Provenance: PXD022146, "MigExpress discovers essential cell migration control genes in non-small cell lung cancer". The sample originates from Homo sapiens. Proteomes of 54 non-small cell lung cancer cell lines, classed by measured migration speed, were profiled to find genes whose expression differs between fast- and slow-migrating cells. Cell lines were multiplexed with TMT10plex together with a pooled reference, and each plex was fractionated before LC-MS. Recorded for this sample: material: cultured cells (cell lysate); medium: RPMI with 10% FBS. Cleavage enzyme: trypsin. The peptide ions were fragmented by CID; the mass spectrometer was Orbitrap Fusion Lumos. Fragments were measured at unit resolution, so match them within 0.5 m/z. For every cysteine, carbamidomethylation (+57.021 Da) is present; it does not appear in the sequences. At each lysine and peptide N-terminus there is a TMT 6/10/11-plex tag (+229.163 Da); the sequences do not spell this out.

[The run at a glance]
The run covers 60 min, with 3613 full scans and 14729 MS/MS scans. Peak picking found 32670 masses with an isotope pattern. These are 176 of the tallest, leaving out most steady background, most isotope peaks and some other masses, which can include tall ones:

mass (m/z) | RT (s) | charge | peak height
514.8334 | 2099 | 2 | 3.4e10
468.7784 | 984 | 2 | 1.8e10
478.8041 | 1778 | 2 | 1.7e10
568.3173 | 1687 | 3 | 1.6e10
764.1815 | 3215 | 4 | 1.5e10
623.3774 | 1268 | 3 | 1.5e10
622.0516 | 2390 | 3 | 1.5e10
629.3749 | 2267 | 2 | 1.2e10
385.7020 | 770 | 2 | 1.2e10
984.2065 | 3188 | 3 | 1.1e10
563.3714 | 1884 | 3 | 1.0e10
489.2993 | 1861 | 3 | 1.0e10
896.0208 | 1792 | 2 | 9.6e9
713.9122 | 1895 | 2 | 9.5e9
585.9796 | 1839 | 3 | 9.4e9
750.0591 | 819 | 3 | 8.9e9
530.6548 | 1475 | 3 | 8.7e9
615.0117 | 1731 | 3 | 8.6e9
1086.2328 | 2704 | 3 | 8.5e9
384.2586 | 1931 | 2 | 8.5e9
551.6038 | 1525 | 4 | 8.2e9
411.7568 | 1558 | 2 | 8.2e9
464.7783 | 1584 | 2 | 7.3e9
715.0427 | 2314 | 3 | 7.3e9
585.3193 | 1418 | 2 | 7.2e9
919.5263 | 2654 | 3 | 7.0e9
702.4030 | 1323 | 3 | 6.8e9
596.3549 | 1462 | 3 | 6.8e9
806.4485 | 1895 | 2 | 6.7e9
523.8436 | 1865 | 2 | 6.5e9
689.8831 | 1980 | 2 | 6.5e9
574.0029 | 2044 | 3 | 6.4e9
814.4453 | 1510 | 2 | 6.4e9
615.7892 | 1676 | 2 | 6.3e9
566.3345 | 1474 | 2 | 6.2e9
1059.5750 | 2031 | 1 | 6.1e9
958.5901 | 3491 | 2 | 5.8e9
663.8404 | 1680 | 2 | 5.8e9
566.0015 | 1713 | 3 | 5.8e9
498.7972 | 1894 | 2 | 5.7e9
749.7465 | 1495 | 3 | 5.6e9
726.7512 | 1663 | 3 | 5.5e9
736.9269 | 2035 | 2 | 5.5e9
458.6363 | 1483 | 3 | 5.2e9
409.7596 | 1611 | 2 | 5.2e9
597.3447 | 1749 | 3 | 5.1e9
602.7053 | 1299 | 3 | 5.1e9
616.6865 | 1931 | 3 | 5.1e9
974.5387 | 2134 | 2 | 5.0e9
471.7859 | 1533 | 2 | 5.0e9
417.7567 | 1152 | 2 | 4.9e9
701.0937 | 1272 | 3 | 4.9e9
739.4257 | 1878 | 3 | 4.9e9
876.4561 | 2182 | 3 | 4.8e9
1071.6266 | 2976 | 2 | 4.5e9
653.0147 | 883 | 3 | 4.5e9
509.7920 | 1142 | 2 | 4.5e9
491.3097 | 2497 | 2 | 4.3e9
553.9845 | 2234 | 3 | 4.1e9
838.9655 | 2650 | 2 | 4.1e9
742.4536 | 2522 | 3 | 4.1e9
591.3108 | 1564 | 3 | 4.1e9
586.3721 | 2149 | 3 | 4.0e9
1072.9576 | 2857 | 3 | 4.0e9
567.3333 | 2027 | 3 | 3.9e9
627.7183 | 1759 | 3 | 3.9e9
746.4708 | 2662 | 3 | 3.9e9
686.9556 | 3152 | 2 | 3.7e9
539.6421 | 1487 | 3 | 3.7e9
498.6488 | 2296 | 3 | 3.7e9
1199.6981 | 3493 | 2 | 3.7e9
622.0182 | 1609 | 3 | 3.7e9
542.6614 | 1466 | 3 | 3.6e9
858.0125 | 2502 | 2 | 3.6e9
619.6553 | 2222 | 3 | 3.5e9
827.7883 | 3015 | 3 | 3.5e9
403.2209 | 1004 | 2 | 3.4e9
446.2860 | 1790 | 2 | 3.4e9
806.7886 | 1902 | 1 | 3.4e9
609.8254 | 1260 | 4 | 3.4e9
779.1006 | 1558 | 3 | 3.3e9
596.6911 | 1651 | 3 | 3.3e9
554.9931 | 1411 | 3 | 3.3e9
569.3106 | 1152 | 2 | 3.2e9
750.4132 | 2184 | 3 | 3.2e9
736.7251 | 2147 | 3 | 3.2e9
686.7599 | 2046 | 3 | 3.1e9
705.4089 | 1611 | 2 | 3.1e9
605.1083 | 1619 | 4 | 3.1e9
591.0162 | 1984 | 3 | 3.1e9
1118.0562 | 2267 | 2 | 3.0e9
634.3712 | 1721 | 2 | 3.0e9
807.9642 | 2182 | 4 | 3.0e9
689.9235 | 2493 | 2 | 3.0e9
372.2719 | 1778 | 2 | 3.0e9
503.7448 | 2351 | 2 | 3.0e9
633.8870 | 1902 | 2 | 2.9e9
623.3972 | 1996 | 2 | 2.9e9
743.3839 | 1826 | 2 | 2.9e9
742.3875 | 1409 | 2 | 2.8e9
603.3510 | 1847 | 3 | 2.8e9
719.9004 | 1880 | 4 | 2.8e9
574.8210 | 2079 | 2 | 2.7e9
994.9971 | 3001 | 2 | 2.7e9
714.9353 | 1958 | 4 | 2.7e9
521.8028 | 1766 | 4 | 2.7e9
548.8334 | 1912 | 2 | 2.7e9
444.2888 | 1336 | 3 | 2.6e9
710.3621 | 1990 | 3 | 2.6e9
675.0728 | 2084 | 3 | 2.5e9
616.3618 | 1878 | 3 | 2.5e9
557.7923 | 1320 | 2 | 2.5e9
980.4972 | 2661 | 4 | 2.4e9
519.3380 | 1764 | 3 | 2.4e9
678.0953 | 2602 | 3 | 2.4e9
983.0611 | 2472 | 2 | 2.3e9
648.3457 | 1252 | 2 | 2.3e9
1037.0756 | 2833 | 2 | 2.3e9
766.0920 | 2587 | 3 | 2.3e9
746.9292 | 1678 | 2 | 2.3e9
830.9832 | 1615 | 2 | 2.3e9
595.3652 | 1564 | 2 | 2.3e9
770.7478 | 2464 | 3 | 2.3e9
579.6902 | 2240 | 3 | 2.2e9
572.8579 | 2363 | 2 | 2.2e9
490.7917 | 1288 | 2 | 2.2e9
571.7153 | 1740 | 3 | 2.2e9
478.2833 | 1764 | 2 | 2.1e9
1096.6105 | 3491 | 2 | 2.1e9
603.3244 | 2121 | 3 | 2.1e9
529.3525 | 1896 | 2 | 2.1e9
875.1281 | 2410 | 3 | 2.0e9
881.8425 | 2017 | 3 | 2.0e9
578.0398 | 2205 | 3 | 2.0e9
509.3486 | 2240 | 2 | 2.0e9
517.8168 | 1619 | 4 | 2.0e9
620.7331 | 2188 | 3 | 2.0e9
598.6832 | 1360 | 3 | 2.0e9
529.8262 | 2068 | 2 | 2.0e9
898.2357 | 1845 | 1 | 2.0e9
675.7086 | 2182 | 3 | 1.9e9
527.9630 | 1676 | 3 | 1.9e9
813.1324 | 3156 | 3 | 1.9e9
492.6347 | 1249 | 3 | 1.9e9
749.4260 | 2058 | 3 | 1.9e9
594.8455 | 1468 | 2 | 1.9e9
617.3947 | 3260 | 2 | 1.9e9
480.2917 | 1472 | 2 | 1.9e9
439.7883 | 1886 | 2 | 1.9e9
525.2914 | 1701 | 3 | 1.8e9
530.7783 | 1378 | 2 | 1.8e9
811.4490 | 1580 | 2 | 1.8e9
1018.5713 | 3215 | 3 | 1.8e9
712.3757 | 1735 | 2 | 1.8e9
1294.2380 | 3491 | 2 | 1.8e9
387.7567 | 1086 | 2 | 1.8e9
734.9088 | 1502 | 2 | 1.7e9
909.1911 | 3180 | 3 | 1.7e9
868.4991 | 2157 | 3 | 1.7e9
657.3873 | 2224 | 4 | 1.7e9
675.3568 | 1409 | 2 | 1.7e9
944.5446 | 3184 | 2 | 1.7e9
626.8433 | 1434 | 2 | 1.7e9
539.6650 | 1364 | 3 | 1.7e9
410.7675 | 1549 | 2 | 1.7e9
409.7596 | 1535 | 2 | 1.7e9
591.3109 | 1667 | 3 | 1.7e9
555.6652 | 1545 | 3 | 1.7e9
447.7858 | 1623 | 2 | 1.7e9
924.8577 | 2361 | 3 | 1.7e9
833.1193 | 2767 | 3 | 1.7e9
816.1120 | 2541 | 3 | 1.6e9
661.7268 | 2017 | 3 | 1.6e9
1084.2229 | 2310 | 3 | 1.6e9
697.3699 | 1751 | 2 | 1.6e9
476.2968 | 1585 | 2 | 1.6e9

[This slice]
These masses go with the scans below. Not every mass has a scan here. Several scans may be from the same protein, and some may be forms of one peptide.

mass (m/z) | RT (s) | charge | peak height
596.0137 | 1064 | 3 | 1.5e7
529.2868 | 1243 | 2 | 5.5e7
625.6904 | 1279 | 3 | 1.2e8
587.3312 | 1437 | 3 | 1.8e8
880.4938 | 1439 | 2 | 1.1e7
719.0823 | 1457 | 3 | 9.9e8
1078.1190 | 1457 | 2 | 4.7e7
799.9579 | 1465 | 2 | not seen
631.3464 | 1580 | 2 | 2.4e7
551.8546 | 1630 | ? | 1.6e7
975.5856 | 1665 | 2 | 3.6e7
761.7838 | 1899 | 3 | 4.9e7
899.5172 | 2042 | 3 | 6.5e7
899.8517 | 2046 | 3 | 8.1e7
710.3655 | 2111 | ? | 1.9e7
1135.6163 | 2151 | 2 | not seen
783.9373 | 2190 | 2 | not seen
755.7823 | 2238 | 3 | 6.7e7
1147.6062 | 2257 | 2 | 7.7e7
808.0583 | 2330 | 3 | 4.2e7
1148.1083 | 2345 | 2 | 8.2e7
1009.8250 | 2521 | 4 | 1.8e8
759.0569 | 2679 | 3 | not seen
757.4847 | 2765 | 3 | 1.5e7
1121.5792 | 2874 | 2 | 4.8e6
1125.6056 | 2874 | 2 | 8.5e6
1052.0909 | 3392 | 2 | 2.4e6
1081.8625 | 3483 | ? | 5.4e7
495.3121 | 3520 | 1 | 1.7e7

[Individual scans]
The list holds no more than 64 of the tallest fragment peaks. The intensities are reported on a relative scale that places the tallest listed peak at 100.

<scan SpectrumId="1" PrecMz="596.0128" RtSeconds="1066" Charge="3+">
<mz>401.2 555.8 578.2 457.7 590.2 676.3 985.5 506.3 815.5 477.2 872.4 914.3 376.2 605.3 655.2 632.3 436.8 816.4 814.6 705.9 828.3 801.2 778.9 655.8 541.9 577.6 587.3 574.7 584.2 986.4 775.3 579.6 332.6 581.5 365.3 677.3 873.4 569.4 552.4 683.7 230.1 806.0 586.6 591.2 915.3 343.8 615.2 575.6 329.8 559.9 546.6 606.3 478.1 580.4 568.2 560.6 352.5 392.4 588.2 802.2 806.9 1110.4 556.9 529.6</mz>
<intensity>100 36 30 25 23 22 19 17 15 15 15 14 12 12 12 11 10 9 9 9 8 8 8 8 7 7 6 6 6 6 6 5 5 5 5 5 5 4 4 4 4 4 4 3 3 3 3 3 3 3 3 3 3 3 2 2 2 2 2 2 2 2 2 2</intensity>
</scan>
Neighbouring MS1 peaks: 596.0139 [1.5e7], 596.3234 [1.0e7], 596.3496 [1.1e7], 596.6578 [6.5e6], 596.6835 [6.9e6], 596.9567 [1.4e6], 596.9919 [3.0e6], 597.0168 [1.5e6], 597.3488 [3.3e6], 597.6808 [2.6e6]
Best hit: RNGEDIPVAQTK
Estimated probability: 99%
Protein: Receptor-type tyrosine-protein phosphatase kappa (PTPRK, Q15262)
Peak annotations: 376.2 y1 | 477.2 y2 | 605.3 y3 | 676.3 y4 | 775.3 y5 | 872.4 y6 | 436.8 y6 2+ | 985.5 y7 | 615.2 y9 2+ | 801.2 b5 | 401.2 b5 2+ | 914.3 b6 | 457.7 b6 2+ | 506.3 b7 2+ | 1110.4 b8 | 555.8 b8 2+ | 655.2 b10 2+ | 705.9 b11 2+ | 587.3 y3-H2O | 590.2 precursor-H2O 3+ | 478.1 y2 isotope | 588.2 y3-H2O isotope | 677.3 y4 isotope | 802.2 b5 isotope | 873.4 y6 isotope | 915.3 b6 isotope | 986.4 y7 isotope

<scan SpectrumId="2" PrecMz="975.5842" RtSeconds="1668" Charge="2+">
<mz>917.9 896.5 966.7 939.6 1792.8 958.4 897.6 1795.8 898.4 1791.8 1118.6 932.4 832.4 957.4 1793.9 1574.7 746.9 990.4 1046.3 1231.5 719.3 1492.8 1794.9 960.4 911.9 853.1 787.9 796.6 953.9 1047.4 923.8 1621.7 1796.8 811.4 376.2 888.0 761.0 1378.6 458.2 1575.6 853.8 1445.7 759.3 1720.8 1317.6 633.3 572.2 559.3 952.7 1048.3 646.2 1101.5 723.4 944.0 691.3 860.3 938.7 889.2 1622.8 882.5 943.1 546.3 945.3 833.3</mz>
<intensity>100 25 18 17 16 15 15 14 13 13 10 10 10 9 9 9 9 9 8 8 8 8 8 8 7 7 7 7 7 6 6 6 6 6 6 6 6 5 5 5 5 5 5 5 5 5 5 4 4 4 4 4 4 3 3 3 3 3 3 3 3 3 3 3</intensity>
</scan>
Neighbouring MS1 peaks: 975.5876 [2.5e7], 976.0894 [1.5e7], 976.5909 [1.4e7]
Best hit: VENFIQKQEK
Estimated probability: 99%
Protein: Phosphatidylinositol transfer protein beta isoform (PITPNB, P48739)
Peak annotations: 376.2 y1 | 633.3 y3 | 990.4 y4 | 1118.6 y5 | 1231.5 y6 | 1378.6 y7 | 1492.8 y8 | 746.9 y8 2+ | 1621.7 y9 | 811.4 y9 2+ | 458.2 b2 | 572.2 b3 | 719.3 b4 | 832.4 b5 | 960.4 b6 | 1317.6 b7 | 1445.7 b8 | 1574.7 b9 | 1101.5 y5-NH3 | 691.3 a4 | 932.4 a6 | 966.7 precursor-H2O 2+ | 833.3 b5 isotope | 1575.6 b9 isotope | 1622.8 y9 isotope

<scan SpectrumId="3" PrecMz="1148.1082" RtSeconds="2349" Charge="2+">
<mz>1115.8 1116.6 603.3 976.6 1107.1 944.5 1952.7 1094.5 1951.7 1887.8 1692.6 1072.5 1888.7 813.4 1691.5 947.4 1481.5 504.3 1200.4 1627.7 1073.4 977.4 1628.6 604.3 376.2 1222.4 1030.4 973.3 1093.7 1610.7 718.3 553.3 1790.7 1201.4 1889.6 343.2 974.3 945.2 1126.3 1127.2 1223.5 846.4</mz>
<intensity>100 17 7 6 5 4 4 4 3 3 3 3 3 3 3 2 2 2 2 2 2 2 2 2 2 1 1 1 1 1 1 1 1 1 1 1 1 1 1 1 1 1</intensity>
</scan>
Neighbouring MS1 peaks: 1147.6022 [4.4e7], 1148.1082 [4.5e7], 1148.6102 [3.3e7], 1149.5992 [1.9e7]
Best hit: LPLMECVQM[Oxidation]TQDVQK as its M+1 isotope
Estimated probability: 99%
Protein: ATP-dependent 6-phosphofructokinase, platelet type (PFKP, Q01813)
Peak annotations: 376.2 y1 | 504.3 y2 | 603.3 y3 | 718.3 y4 | 846.4 y5 | 947.4 y6 | 1094.5 y7 | 1481.5 y10 | 976.6 y14 2+ | 553.3 b3 | 813.4 b5 | 1072.5 b7 | 1691.5 b12 | 604.3 y3 isotope | 1073.4 b7 isotope | 1692.6 b12 isotope

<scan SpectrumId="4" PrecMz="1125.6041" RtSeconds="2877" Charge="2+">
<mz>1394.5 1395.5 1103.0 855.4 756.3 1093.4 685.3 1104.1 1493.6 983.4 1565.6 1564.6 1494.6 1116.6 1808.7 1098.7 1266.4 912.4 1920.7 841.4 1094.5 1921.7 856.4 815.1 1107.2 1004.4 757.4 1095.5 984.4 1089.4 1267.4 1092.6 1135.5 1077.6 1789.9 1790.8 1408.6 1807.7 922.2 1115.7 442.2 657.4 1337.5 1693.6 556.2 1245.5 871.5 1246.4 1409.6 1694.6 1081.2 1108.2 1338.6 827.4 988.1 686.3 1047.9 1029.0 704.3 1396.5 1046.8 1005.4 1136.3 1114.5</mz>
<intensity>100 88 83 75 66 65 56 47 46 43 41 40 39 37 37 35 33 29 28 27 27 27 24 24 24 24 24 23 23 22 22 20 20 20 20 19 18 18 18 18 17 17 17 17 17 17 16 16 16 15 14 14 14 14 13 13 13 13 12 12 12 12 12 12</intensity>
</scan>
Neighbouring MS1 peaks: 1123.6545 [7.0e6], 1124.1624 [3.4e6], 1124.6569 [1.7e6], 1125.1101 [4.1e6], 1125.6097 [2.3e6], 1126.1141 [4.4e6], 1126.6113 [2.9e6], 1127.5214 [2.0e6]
Best hit: VLNEAVGAMMYHTITLTR as its M+1 isotope
Estimated probability: 80%
Other candidates: none of these, 20%
Protein: C-terminal-binding protein 2 (CTBP2, P56545), if the peptide is right
Peak annotations: 704.3 y6 | 841.4 y7 | 1004.4 y8 | 1135.5 y9 | 1266.4 y10 | 1337.5 y11 | 1394.5 y12 | 1493.6 y13 | 1564.6 y14 | 1693.6 y15 | 1807.7 y16 | 1920.7 y17 | 442.2 b2 | 556.2 b3 | 685.3 b4 | 756.3 b5 | 855.4 b6 | 912.4 b7 | 983.4 b8 | 1114.5 b9 | 1245.5 b10 | 1408.6 b11 | 827.4 a6 | 757.4 b5 isotope | 856.4 b6 isotope | 984.4 b8 isotope | 1005.4 y8 isotope | 1136.3 y9 isotope | 1246.4 b10 isotope | 1267.4 y10 isotope | 1338.6 y11 isotope | 1395.5 y12 isotope | 1409.6 b11 isotope | 1494.6 y13 isotope | 1565.6 y14 isotope | 1694.6 y15 isotope | 1921.7 y17 isotope

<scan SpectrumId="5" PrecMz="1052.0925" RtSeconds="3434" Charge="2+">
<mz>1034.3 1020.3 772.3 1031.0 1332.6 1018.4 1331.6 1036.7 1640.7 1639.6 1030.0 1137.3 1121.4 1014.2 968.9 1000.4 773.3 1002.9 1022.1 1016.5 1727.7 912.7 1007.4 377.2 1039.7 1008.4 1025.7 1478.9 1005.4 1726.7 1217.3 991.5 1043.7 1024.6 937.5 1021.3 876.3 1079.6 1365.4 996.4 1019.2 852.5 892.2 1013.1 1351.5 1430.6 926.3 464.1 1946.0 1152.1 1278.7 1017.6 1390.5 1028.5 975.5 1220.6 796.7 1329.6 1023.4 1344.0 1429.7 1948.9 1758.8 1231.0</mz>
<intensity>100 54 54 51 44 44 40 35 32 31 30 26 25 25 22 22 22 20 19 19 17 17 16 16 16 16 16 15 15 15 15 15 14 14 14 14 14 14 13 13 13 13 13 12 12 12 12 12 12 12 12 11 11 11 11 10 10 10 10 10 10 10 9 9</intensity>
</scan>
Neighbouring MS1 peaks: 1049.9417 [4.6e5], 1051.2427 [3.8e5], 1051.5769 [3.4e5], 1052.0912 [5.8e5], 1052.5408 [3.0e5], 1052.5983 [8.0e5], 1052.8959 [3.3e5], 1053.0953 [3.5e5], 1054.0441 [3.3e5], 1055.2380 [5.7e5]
Best hit: unidentified

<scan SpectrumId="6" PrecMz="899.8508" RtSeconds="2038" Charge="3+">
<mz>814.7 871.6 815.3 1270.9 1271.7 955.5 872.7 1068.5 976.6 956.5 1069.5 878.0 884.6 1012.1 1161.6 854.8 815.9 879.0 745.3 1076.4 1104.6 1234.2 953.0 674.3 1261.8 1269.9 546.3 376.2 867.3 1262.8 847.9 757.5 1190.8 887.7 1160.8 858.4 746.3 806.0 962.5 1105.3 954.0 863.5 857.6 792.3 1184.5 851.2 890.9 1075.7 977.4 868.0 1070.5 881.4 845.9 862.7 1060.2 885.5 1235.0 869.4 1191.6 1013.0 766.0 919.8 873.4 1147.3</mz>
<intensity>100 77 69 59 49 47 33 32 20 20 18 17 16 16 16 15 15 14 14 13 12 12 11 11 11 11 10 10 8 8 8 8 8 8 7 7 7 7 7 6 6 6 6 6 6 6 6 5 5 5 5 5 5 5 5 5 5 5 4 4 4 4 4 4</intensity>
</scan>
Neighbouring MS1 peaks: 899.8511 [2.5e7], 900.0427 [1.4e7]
Best hit: STCTINYSKDLPLAQGIK as its M+1 isotope
Estimated probability: 99%
Protein: Alpha-aminoadipic semialdehyde dehydrogenase (ALDH7A1, P49419)
Peak annotations: 376.2 y1 | 546.3 y3 | 674.3 y4 | 745.3 y5 | 858.4 y6 | 955.5 y7 | 1068.5 y8 | 953.0 y13 2+ | 1060.2 y15 2+ | 1190.8 y17 2+ | 792.3 b5 | 757.5 b9 2+ | 815.3 b10 2+ | 871.6 b11 2+ | 976.6 b13 2+ | 1012.1 b14 2+ | 1076.4 b15 2+ | 1104.6 b16 2+ | 1161.6 b17 2+ | 746.3 y5 isotope | 956.5 y7 isotope

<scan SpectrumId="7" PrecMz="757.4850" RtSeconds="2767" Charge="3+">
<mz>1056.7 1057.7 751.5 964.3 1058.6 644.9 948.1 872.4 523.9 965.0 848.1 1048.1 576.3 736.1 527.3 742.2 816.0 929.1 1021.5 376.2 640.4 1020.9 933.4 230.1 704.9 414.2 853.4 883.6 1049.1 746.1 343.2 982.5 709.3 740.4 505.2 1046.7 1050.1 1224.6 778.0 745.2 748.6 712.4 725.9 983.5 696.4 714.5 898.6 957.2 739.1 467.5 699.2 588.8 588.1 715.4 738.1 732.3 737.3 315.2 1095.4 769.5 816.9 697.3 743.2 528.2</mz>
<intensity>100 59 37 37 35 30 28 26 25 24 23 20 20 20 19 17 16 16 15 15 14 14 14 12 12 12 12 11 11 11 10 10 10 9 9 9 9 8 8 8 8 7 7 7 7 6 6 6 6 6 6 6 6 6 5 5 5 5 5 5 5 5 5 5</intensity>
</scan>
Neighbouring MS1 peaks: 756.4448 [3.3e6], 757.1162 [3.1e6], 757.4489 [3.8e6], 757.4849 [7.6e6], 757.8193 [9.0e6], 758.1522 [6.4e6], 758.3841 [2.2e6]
Best hit: IALLNVELELKAEK
Estimated probability: 99%
Protein: T-complex protein 1 subunit eta (CCT7, Q99832)
Peak annotations: 376.2 y1 | 505.2 y2 | 576.3 y3 | 933.4 y4 | 1046.7 y5 | 523.9 y5 2+ | 644.9 y7 2+ | 709.3 y8 2+ | 816.0 y10 2+ | 872.4 y11 2+ | 929.1 y12 2+ | 964.3 y13 2+ | 343.2 b1 | 414.2 b2 | 527.3 b3 | 640.4 b4 | 853.4 b6 | 982.5 b7 | 1224.6 b9 | 848.1 b11 2+ | 883.6 b12 2+ | 948.1 b13 2+ | 315.2 a1 | 751.5 precursor-H2O 3+ | 528.2 b3 isotope | 983.5 b7 isotope

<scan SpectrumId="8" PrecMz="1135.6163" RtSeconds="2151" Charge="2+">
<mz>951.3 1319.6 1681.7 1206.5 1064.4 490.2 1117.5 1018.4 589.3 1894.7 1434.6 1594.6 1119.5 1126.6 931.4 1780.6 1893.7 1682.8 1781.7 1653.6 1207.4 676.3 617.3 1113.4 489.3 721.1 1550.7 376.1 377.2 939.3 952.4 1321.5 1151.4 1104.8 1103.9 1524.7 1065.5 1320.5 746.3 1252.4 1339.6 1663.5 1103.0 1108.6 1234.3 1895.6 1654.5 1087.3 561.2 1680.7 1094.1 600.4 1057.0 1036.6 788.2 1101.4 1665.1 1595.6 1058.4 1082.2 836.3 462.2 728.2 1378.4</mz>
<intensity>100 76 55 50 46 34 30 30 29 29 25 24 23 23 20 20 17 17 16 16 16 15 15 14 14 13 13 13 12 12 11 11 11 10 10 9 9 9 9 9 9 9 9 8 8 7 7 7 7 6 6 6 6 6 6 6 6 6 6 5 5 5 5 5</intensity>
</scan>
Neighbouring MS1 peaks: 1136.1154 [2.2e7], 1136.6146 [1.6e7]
Best hit: FLVSCDISTSGQEQIK
Estimated probability: 99%
Protein: Synergin gamma (SYNRG, Q9UMZ2)
Peak annotations: 376.1 y1 | 489.3 y2 | 617.3 y3 | 746.3 y4 | 931.4 y6 | 1018.4 y7 | 1119.5 y8 | 1206.5 y9 | 1319.6 y10 | 1434.6 y11 | 1594.6 y12 | 1681.7 y13 | 1780.6 y14 | 490.2 b2 | 589.3 b3 | 676.3 b4 | 836.3 b5 | 951.3 b6 | 1064.4 b7 | 1151.4 b8 | 1252.4 b9 | 1339.6 b10 | 1524.7 b12 | 1653.6 b13 | 1894.7 b15 | 728.2 y4-H2O | 1101.4 y8-H2O | 1234.3 b9-H2O | 1321.5 b10-H2O | 1378.4 b11-H2O | 462.2 a2 | 561.2 a3 | 1036.6 a7 | 1126.6 precursor-H2O 2+ | 952.4 b6 isotope | 1065.5 b7 isotope | 1207.4 y9 isotope | 1320.5 y10 isotope | 1595.6 y12 isotope | 1654.5 b13 isotope | 1682.8 y13 isotope | 1895.6 b15 isotope

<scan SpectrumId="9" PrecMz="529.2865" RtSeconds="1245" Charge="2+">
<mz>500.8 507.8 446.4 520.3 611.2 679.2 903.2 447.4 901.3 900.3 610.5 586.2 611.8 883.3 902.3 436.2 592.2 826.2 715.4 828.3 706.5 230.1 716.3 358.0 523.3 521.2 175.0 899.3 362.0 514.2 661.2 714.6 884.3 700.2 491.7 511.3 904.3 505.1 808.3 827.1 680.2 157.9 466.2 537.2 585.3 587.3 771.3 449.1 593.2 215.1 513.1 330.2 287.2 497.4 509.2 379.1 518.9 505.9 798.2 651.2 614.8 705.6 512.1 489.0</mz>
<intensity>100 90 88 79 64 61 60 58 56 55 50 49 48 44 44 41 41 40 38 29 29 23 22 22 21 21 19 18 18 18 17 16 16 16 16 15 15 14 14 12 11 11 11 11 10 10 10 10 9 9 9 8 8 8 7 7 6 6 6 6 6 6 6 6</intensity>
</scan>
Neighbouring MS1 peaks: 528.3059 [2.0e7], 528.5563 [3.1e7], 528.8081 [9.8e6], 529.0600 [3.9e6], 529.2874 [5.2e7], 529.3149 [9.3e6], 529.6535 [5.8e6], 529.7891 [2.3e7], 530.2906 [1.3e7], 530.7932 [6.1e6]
Best hit: GAYASFGR
Estimated probability: 99%
Protein: Transcription factor E2-alpha (TCF3, P15923)
Peak annotations: 175.0 y1 | 379.1 y3 | 466.2 y4 | 537.2 y5 | 700.2 y6 | 771.3 y7 | 287.2 b1 | 358.0 b2 | 592.2 b4 | 679.2 b5 | 826.2 b6 | 883.3 b7 | 157.9 y1-NH3 | 362.0 y3-NH3 | 449.1 y4-NH3 | 661.2 b5-H2O | 808.3 b6-H2O | 330.2 a2 | 651.2 a5 | 798.2 a6 | 520.3 precursor-H2O 2+ | 593.2 b4 isotope | 680.2 b5 isotope | 827.1 b6 isotope | 884.3 b7 isotope

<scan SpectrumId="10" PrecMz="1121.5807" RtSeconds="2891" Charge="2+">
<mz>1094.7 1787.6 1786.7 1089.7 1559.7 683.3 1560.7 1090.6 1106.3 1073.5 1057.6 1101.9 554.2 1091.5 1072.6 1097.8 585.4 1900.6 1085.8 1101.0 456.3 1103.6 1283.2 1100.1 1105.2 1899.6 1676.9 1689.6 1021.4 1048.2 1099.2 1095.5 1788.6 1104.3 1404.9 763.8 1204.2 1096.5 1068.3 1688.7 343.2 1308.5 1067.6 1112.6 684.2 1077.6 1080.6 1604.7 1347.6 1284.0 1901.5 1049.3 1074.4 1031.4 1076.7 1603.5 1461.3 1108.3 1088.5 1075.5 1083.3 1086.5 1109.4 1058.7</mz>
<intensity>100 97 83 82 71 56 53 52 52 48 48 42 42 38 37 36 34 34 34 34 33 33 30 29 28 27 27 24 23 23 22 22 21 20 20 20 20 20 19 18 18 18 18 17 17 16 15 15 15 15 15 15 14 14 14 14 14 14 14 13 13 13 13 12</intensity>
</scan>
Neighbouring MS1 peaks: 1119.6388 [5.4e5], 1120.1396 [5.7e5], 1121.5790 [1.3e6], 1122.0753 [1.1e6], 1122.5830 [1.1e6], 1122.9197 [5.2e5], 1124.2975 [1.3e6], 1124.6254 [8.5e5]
Best hit: ILPSYMSIYFDEPNPAR
Estimated probability: 99%
Protein: Centrosomal protein of 112 kDa (CEP112, Q8N8E3)
Peak annotations: 554.2 y5 | 683.3 y6 | 1108.3 y9 | 1308.5 y11 | 1689.6 y14 | 1786.7 y15 | 456.3 b2 | 1021.4 b7 | 1559.7 b11 | 1688.7 b12 | 343.2 y3 or b1 | 1112.6 precursor-H2O 2+ | 684.2 y6 isotope | 1560.7 b11 isotope | 1787.6 y15 isotope

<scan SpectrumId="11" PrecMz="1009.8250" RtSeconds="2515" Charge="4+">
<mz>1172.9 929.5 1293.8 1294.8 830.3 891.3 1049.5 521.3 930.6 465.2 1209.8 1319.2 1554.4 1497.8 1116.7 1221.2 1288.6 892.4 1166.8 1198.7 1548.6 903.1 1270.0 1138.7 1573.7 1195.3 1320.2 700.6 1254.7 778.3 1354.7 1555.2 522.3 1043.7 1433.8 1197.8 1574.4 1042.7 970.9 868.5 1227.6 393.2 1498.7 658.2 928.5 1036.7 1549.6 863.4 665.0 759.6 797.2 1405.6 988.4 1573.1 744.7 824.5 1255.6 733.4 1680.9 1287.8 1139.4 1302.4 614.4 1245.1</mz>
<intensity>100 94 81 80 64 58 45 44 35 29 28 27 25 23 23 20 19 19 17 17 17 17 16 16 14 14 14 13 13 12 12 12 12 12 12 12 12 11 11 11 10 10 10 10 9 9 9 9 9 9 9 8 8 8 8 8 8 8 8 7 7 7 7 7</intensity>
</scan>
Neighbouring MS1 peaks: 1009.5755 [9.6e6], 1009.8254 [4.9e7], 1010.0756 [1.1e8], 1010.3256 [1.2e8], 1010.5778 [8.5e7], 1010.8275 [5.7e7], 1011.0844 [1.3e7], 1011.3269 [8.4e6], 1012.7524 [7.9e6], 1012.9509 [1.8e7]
Best hit: YQPCLPSTQEDVINKYLEATGQLPVKK
Estimated probability: 99%
Protein: Elongation factor G, mitochondrial (GFM1, Q96RP9)
Peak annotations: 733.4 y2 | 929.5 y4 | 465.2 y4 2+ | 1042.7 y5 | 1227.6 y7 | 614.4 y7 2+ | 665.0 y8 2+ | 700.6 y9 2+ | 903.1 y12 2+ | 1138.7 y14 2+ | 759.6 y14 3+ | 1195.3 y15 2+ | 797.2 y15 3+ | 1245.1 y16 2+ | 830.3 y16 3+ | 1302.4 y17 2+ | 868.5 y17 3+ | 1573.7 y22 2+ | 1049.5 y22 3+ | 1172.9 y25 3+ | 393.2 b1 | 521.3 b2 | 778.3 b4 | 891.3 b5 | 988.4 b6 | 1548.6 b11 | 1116.7 b15 2+ | 1254.7 b17 2+ | 1319.2 b18 2+ | 1354.7 b19 2+ | 1497.8 b22 2+ | 1554.4 b23 2+ | 1221.2 b26 3+ | 863.4 a5 | 1433.8 b21 2+ or b10 | 522.3 b2 isotope | 892.4 b5 isotope | 930.6 y4 isotope | 1549.6 b11 isotope

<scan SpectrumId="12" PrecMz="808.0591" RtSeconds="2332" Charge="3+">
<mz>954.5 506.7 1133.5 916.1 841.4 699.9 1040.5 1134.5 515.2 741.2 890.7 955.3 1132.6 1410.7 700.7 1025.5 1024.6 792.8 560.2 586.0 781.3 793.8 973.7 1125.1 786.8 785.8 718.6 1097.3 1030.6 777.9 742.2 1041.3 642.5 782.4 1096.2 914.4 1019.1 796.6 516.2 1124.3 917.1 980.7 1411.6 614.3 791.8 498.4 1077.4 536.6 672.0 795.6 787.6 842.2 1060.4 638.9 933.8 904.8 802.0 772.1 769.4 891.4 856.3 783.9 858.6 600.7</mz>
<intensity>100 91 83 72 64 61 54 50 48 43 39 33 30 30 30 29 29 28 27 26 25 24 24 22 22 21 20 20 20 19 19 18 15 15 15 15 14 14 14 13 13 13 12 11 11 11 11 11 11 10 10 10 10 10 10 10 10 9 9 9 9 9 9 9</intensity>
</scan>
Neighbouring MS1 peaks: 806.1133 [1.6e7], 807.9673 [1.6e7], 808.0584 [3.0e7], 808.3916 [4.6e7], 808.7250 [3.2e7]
Best hit: IGDVATQYFADRDMFCAGR
Estimated probability: 99%
Protein: T-complex protein 1 subunit eta (CCT7, Q99832)
Peak annotations: 741.2 y6 | 856.3 y7 | 506.7 y8 2+ | 904.8 y15 2+ | 954.5 y16 2+ | 1040.5 y18 2+ | 515.2 b3 | 614.3 b4 | 914.4 b7 | 1077.4 b8 | 1410.7 b11 | 783.9 b12 2+ | 841.4 b13 2+ | 980.7 b15 2+ | 1096.2 b17 2+ | 1060.4 b16 2+ or b8-NH3 | 802.0 precursor-H2O 3+ | 516.2 b3 isotope | 742.2 y6 isotope | 1411.6 b11 isotope

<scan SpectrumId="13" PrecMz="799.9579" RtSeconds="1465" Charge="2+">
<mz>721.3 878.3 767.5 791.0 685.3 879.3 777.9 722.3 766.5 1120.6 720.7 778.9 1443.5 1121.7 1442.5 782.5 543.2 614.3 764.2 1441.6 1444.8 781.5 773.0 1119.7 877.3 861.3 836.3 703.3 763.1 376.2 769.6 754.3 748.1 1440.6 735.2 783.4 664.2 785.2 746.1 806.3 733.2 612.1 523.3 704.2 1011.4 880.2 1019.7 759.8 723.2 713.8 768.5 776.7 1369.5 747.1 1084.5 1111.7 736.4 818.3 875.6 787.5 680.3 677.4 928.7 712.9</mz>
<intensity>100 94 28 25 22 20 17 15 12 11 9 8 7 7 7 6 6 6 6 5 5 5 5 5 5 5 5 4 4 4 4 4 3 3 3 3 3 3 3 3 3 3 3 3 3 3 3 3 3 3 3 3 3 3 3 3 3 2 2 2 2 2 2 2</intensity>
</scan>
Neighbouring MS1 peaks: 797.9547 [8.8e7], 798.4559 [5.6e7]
Best hit: FTREDPTFK
Estimated probability: 85%
Other candidates: none of these, 15%
Protein: Elongation factor G, mitochondrial (GFM1, Q96RP9)
Peak annotations: 376.2 y1 | 523.3 y2 | 721.3 y4 | 836.3 y5 | 878.3 b5 | 703.3 y4-H2O | 818.3 y5-H2O | 861.3 b5-NH3 | 791.0 precursor-H2O 2+ | 722.3 y4 isotope | 879.3 b5 isotope

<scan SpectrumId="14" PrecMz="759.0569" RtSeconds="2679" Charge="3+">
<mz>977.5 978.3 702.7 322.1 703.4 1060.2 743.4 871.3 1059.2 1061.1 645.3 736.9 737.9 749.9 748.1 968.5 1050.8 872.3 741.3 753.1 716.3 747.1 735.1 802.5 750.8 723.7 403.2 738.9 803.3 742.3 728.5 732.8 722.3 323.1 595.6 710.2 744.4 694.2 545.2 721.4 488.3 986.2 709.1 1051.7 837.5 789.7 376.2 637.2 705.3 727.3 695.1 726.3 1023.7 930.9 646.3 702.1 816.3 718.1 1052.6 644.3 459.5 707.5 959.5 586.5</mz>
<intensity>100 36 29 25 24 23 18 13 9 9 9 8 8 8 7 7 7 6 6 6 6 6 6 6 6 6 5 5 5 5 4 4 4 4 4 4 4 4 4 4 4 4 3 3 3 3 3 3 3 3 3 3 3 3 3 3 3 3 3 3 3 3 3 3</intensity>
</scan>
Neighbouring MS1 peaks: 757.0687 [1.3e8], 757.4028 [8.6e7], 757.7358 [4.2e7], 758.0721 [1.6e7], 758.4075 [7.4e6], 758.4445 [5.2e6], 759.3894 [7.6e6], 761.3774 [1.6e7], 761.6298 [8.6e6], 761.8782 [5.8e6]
Best hit: not identified

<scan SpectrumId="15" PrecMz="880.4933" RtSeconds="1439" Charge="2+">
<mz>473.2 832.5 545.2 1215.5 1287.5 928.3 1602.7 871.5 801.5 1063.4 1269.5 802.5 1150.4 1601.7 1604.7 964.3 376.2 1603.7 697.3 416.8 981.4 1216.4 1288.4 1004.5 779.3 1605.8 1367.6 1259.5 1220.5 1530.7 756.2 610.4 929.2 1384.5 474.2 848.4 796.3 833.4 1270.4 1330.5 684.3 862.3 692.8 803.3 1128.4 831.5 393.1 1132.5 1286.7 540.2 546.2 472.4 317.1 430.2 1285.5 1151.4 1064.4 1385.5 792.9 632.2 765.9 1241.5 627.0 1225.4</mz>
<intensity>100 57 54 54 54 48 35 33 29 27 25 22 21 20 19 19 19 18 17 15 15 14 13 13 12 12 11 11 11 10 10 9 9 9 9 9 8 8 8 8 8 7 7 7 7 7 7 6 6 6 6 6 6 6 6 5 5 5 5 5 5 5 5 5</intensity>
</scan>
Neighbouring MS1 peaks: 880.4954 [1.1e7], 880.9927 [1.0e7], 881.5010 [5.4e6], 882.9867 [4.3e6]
Best hit: SIDSFGQVSHPK
Estimated probability: 99%
Protein: Spermatogenesis-associated serine-rich protein 2 (SPATS2, Q86XZ4)
Peak annotations: 376.2 y1 | 473.2 y2 | 610.4 y3 | 697.3 y4 | 796.3 y5 | 981.4 y7 | 1128.4 y8 | 1215.5 y9 | 1330.5 y10 | 317.1 b1 | 430.2 b2 | 545.2 b3 | 632.2 b4 | 779.3 b5 | 964.3 b7 | 1063.4 b8 | 1150.4 b9 | 1287.5 b10 | 1384.5 b11 | 692.8 b11 2+ | 1132.5 b9-H2O | 1269.5 b10-H2O | 1367.6 b11-NH3 | 1259.5 a10 | 871.5 precursor-H2O 2+ | 474.2 y2 isotope | 546.2 b3 isotope | 1064.4 b8 isotope | 1151.4 b9 isotope | 1216.4 y9 isotope | 1288.4 b10 isotope | 1385.5 b11 isotope

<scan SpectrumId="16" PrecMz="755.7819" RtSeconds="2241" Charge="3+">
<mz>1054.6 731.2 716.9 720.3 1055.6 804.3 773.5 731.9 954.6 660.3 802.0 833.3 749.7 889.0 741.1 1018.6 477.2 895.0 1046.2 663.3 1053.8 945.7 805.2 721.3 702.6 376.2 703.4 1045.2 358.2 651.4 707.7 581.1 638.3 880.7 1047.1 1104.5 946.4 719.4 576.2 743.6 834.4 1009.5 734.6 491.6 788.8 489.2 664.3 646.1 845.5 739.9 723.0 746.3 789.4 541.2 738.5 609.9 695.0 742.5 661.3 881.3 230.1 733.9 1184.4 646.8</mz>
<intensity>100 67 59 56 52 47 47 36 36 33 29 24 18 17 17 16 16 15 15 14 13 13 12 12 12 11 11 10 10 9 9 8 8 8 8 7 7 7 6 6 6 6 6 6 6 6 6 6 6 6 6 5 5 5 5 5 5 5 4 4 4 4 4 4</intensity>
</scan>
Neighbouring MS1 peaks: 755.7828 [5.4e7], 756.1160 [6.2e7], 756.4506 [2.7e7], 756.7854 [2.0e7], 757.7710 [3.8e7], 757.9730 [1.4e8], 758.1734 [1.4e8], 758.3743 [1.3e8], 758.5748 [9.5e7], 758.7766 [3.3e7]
Best hit: QMSIDKGTLIGWTK
Estimated probability: 99%
Protein: Hexokinase HKDC1 (HKDC1, Q2TB90)
Peak annotations: 376.2 y1 | 477.2 y2 | 663.3 y3 | 720.3 y4 | 833.3 y5 | 946.4 y6 | 1104.5 y8 | 731.2 y9 2+ | 788.8 y10 2+ | 845.5 y11 2+ | 889.0 y12 2+ | 954.6 y13 2+ | 489.2 b2 | 576.2 b3 | 804.3 b5 | 581.1 b6 2+ | 609.9 b7 2+ | 660.3 b8 2+ | 716.9 b9 2+ | 773.5 b10 2+ | 802.0 b11 2+ | 895.0 b12 2+ | 651.4 b8-H2O 2+ | 358.2 b1 or y1-H2O | 945.7 b13 2+ or y13-H2O 2+ | 749.7 precursor-H2O 3+ | 664.3 y3 isotope | 721.3 y4 isotope | 805.2 b5 isotope | 834.4 y5 isotope

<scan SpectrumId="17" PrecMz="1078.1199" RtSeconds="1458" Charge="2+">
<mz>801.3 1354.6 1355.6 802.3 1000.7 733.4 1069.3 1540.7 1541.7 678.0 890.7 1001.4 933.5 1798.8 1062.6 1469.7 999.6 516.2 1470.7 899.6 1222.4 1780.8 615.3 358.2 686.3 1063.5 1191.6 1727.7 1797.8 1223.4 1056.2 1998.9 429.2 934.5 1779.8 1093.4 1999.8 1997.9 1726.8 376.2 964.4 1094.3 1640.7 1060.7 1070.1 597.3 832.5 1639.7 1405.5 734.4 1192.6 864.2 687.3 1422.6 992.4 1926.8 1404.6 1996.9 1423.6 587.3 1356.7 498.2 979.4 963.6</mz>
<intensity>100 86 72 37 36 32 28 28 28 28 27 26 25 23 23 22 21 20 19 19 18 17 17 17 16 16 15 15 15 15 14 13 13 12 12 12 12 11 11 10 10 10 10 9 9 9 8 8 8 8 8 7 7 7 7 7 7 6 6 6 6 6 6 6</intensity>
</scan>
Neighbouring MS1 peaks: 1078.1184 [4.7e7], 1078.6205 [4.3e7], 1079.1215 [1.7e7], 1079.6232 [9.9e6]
Best hit: QASVADYEETVKK
Estimated probability: 99%
Protein: Alpha-aminoadipic semialdehyde dehydrogenase (ALDH7A1, P49419)
Peak annotations: 376.2 y1 | 733.4 y2 | 832.5 y3 | 933.5 y4 | 1062.6 y5 | 1191.6 y6 | 1354.6 y7 | 678.0 y7 2+ | 1469.7 y8 | 1540.7 y9 | 1639.7 y10 | 1726.8 y11 | 864.2 y11 2+ | 1797.8 y12 | 899.6 y12 2+ | 358.2 b1 | 429.2 b2 | 516.2 b3 | 615.3 b4 | 686.3 b5 | 801.3 b6 | 964.4 b7 | 1093.4 b8 | 1222.4 b9 | 1422.6 b11 | 1779.8 b12 | 498.2 b3-H2O | 597.3 b4-H2O | 1404.6 b11-H2O | 1405.5 b11-NH3 | 587.3 a4 | 1069.3 precursor-H2O 2+ | 687.3 b5 isotope | 734.4 y2 isotope | 802.3 b6 isotope | 934.5 y4 isotope | 1063.5 y5 isotope | 1094.3 b8 isotope | 1192.6 y6 isotope | 1223.4 b9 isotope | 1355.6 y7 isotope | 1423.6 b11 isotope | 1470.7 y8 isotope | 1541.7 y9 isotope | 1640.7 y10 isotope

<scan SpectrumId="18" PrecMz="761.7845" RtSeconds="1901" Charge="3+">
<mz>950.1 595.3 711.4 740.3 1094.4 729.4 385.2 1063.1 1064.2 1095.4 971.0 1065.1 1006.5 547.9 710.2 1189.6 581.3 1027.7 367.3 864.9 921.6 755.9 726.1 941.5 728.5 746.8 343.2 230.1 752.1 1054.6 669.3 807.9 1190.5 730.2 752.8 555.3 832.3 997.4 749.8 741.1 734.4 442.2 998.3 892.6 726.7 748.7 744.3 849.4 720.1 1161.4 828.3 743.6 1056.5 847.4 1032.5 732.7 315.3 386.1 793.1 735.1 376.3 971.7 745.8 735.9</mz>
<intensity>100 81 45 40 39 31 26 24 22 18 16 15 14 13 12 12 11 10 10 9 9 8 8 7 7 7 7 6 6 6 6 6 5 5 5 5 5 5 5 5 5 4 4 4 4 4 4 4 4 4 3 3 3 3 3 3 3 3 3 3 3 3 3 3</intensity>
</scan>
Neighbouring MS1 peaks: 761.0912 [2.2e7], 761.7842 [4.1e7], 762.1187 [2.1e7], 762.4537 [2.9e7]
Best hit: LVLNYKPPSNAQDLPR
Estimated probability: 99%
Protein: Ubiquitin carboxyl-terminal hydrolase 25 (USP25, Q9UHP3)
Peak annotations: 385.2 y3 | 997.4 y9 | 1094.4 y10 | 547.9 y10 2+ | 807.9 y12 2+ | 864.9 y13 2+ | 921.6 y14 2+ | 971.0 y15 2+ | 343.2 b1 | 442.2 b2 | 555.3 b3 | 669.3 b4 | 832.3 b5 | 1189.6 b6 | 595.3 b6 2+ | 793.1 b10 2+ | 892.6 b12 2+ | 950.1 b13 2+ | 1006.5 b14 2+ | 386.1 y3 isotope | 1095.4 y10 isotope | 1190.5 b6 isotope

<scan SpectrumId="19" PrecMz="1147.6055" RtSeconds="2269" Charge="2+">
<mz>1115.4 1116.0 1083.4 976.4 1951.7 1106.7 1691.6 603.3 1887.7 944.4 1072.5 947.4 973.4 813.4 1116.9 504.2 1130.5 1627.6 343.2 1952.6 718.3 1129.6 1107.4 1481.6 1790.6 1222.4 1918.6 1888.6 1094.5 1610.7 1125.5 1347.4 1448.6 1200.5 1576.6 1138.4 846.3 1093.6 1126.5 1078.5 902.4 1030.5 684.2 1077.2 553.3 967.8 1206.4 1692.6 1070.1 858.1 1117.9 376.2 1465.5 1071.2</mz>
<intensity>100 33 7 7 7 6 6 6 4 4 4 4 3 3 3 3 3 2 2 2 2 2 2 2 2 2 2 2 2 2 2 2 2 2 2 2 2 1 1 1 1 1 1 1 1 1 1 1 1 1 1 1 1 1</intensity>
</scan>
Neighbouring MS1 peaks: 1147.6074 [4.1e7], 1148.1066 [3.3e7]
Best hit: LPLMECVQM[Oxidation]TQDVQK
Estimated probability: 99%
Protein: ATP-dependent 6-phosphofructokinase, platelet type (PFKP, Q01813)
Peak annotations: 376.2 y1 | 504.2 y2 | 603.3 y3 | 718.3 y4 | 947.4 y6 | 1094.5 y7 | 1222.4 y8 | 1481.6 y10 | 1610.7 y11 | 976.4 y14 2+ | 343.2 b1 | 553.3 b3 | 813.4 b5 | 973.4 b6 | 1072.5 b7 | 1200.5 b8 | 1448.6 b10 | 1691.6 b12 | 1692.6 b12 isotope

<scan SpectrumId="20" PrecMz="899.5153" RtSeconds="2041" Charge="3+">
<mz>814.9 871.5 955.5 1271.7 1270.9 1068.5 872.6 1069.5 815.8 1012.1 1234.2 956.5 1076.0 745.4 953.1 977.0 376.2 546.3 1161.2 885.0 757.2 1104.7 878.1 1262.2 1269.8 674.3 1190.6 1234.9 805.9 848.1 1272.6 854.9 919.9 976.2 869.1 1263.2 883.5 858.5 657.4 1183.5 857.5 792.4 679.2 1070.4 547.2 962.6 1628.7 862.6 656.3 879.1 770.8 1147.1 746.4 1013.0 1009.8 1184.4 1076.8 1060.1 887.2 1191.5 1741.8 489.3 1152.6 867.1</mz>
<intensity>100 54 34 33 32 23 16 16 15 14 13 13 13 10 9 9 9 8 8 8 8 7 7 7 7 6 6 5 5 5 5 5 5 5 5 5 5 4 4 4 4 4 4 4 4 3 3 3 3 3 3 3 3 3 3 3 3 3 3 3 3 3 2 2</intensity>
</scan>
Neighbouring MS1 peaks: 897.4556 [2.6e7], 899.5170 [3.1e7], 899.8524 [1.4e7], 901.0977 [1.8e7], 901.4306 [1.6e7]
Best hit: STCTINYSKDLPLAQGIK
Estimated probability: 99%
Protein: Alpha-aminoadipic semialdehyde dehydrogenase (ALDH7A1, P49419)
Peak annotations: 376.2 y1 | 489.3 y2 | 546.3 y3 | 674.3 y4 | 745.4 y5 | 858.5 y6 | 955.5 y7 | 1068.5 y8 | 770.8 y10 2+ | 953.1 y13 2+ | 1009.8 y14 2+ | 1060.1 y15 2+ | 1190.6 y17 2+ | 679.2 b4 | 792.4 b5 | 757.2 b9 2+ | 1628.7 b10 | 1741.8 b11 | 871.5 b11 2+ | 919.9 b12 2+ | 977.0 b13 2+ | 1012.1 b14 2+ | 1076.0 b15 2+ | 1161.2 b17 2+ | 656.3 y4-H2O | 657.4 y4-NH3 | 814.9 b10 2+ or y11 2+ | 547.2 y3 isotope | 746.4 y5 isotope | 956.5 y7 isotope

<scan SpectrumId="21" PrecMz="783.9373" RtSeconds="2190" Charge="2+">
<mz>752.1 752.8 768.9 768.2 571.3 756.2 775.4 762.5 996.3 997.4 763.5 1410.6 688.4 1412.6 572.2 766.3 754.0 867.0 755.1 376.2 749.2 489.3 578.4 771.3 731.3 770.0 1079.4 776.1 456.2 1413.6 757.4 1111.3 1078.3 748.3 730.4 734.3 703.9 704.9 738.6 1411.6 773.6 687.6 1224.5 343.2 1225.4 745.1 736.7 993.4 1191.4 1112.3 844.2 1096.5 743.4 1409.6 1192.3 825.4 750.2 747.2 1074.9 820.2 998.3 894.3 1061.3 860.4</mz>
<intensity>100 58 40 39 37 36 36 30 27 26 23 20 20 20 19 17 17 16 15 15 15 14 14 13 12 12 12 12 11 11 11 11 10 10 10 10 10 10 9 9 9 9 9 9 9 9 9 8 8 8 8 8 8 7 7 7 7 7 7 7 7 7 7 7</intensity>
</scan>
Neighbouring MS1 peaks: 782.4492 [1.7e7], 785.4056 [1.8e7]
Best hit: LLDCSMEIK
Estimated probability: 99%
Protein: Ubiquitin carboxyl-terminal hydrolase 25 (USP25, Q9UHP3)
Peak annotations: 376.2 y1 | 489.3 y2 | 996.3 y6 | 1224.5 y8 | 343.2 b1 | 456.2 b2 | 571.3 b3 | 731.3 b4 | 1078.3 b7 | 1191.4 b8 | 1061.3 b7-NH3 | 1192.3 b8 isotope

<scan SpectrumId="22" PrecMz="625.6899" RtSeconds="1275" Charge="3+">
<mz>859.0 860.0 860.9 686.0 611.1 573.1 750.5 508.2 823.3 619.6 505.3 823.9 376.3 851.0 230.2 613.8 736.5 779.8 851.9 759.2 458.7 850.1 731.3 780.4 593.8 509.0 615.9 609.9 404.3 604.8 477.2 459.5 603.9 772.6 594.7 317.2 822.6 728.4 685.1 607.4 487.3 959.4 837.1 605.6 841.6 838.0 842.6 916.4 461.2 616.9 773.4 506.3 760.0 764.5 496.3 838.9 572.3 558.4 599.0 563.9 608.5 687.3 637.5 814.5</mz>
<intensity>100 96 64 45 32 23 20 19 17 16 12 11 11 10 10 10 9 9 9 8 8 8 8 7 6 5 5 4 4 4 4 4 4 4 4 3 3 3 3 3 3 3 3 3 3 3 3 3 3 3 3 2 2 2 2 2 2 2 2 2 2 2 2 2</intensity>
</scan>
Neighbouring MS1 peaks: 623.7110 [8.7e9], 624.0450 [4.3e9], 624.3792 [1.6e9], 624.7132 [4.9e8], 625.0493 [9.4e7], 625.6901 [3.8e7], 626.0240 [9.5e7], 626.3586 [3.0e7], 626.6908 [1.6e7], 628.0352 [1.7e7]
Best hit: GASQATNRENIQK
Estimated probability: 99%
Protein: Rho guanine nucleotide exchange factor 17 (ARHGEF17, Q96PE2)
Peak annotations: 376.3 y1 | 731.3 y4 | 759.2 y11 2+ | 573.1 b4 | 859.0 b7 | 508.2 b8 2+ | 686.0 b11 2+ | 750.5 b12 2+ or y11-H2O 2+ | 619.6 precursor-H2O 3+

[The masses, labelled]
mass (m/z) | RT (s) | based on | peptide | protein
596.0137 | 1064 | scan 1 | RNGEDIPVAQTK | PTPRK
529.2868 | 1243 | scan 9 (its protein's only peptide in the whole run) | GAYASFGR | TCF3 (rests on one peptide)
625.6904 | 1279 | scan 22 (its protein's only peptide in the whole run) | GASQATNRENIQK | ARHGEF17 (rests on one peptide)
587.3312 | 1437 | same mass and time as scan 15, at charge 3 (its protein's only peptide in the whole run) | SIDSFGQVSHPK | SPATS2 (rests on one peptide)
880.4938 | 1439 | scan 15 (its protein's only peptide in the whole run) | SIDSFGQVSHPK | SPATS2 (rests on one peptide)
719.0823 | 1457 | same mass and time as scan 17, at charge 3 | QASVADYEETVKK | ALDH7A1
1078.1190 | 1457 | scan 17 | QASVADYEETVKK | ALDH7A1
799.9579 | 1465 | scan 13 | FTREDPTFK | GFM1
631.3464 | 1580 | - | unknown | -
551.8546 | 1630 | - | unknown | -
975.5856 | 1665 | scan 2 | VENFIQKQEK | PITPNB
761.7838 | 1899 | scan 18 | LVLNYKPPSNAQDLPR | USP25
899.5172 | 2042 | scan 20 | STCTINYSKDLPLAQGIK | ALDH7A1
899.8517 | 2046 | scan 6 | STCTINYSKDLPLAQGIK as its M+1 isotope | ALDH7A1
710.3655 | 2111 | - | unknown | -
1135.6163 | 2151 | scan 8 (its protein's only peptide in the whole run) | FLVSCDISTSGQEQIK | SYNRG (rests on one peptide)
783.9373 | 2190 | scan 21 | LLDCSMEIK | USP25
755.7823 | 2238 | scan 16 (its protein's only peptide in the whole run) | QMSIDKGTLIGWTK | HKDC1 (rests on one peptide)
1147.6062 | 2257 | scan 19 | LPLMECVQM[Oxidation]TQDVQK | PFKP
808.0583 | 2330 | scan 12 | IGDVATQYFADRDMFCAGR | CCT7
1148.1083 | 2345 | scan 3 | LPLMECVQM[Oxidation]TQDVQK as its M+1 isotope | PFKP
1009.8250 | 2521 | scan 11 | YQPCLPSTQEDVINKYLEATGQLPVKK | GFM1
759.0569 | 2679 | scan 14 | unknown | -
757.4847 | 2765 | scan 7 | IALLNVELELKAEK | CCT7
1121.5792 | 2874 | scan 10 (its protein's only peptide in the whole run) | ILPSYMSIYFDEPNPAR | CEP112 (rests on one peptide)
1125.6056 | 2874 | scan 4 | VLNEAVGAMMYHTITLTR as its M+1 isotope (uncertain) | CTBP2, if the peptide is right
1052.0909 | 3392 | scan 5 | unknown | -
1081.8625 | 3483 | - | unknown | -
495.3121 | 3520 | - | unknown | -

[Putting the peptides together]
- Scans 6, 17 and 20: 2 peptides of Alpha-aminoadipic semialdehyde dehydrogenase (ALDH7A1, P49419). These scans cover residues 82-94 and 520-537 of its 539 residues.
- Scans 7 and 12: 2 peptides of T-complex protein 1 subunit eta (CCT7, Q99832). These scans cover residues 237-250 and 295-313 of its 543 residues.
- Scans 11 and 13: 2 peptides of Elongation factor G, mitochondrial (GFM1, Q96RP9). These scans cover residues 473-481 and 720-746 of its 751 residues.
- Scans 18 and 21: 2 peptides of Ubiquitin carboxyl-terminal hydrolase 25 (USP25, Q9UHP3). These scans cover residues 196-211 and 1012-1020 of its 1055 residues.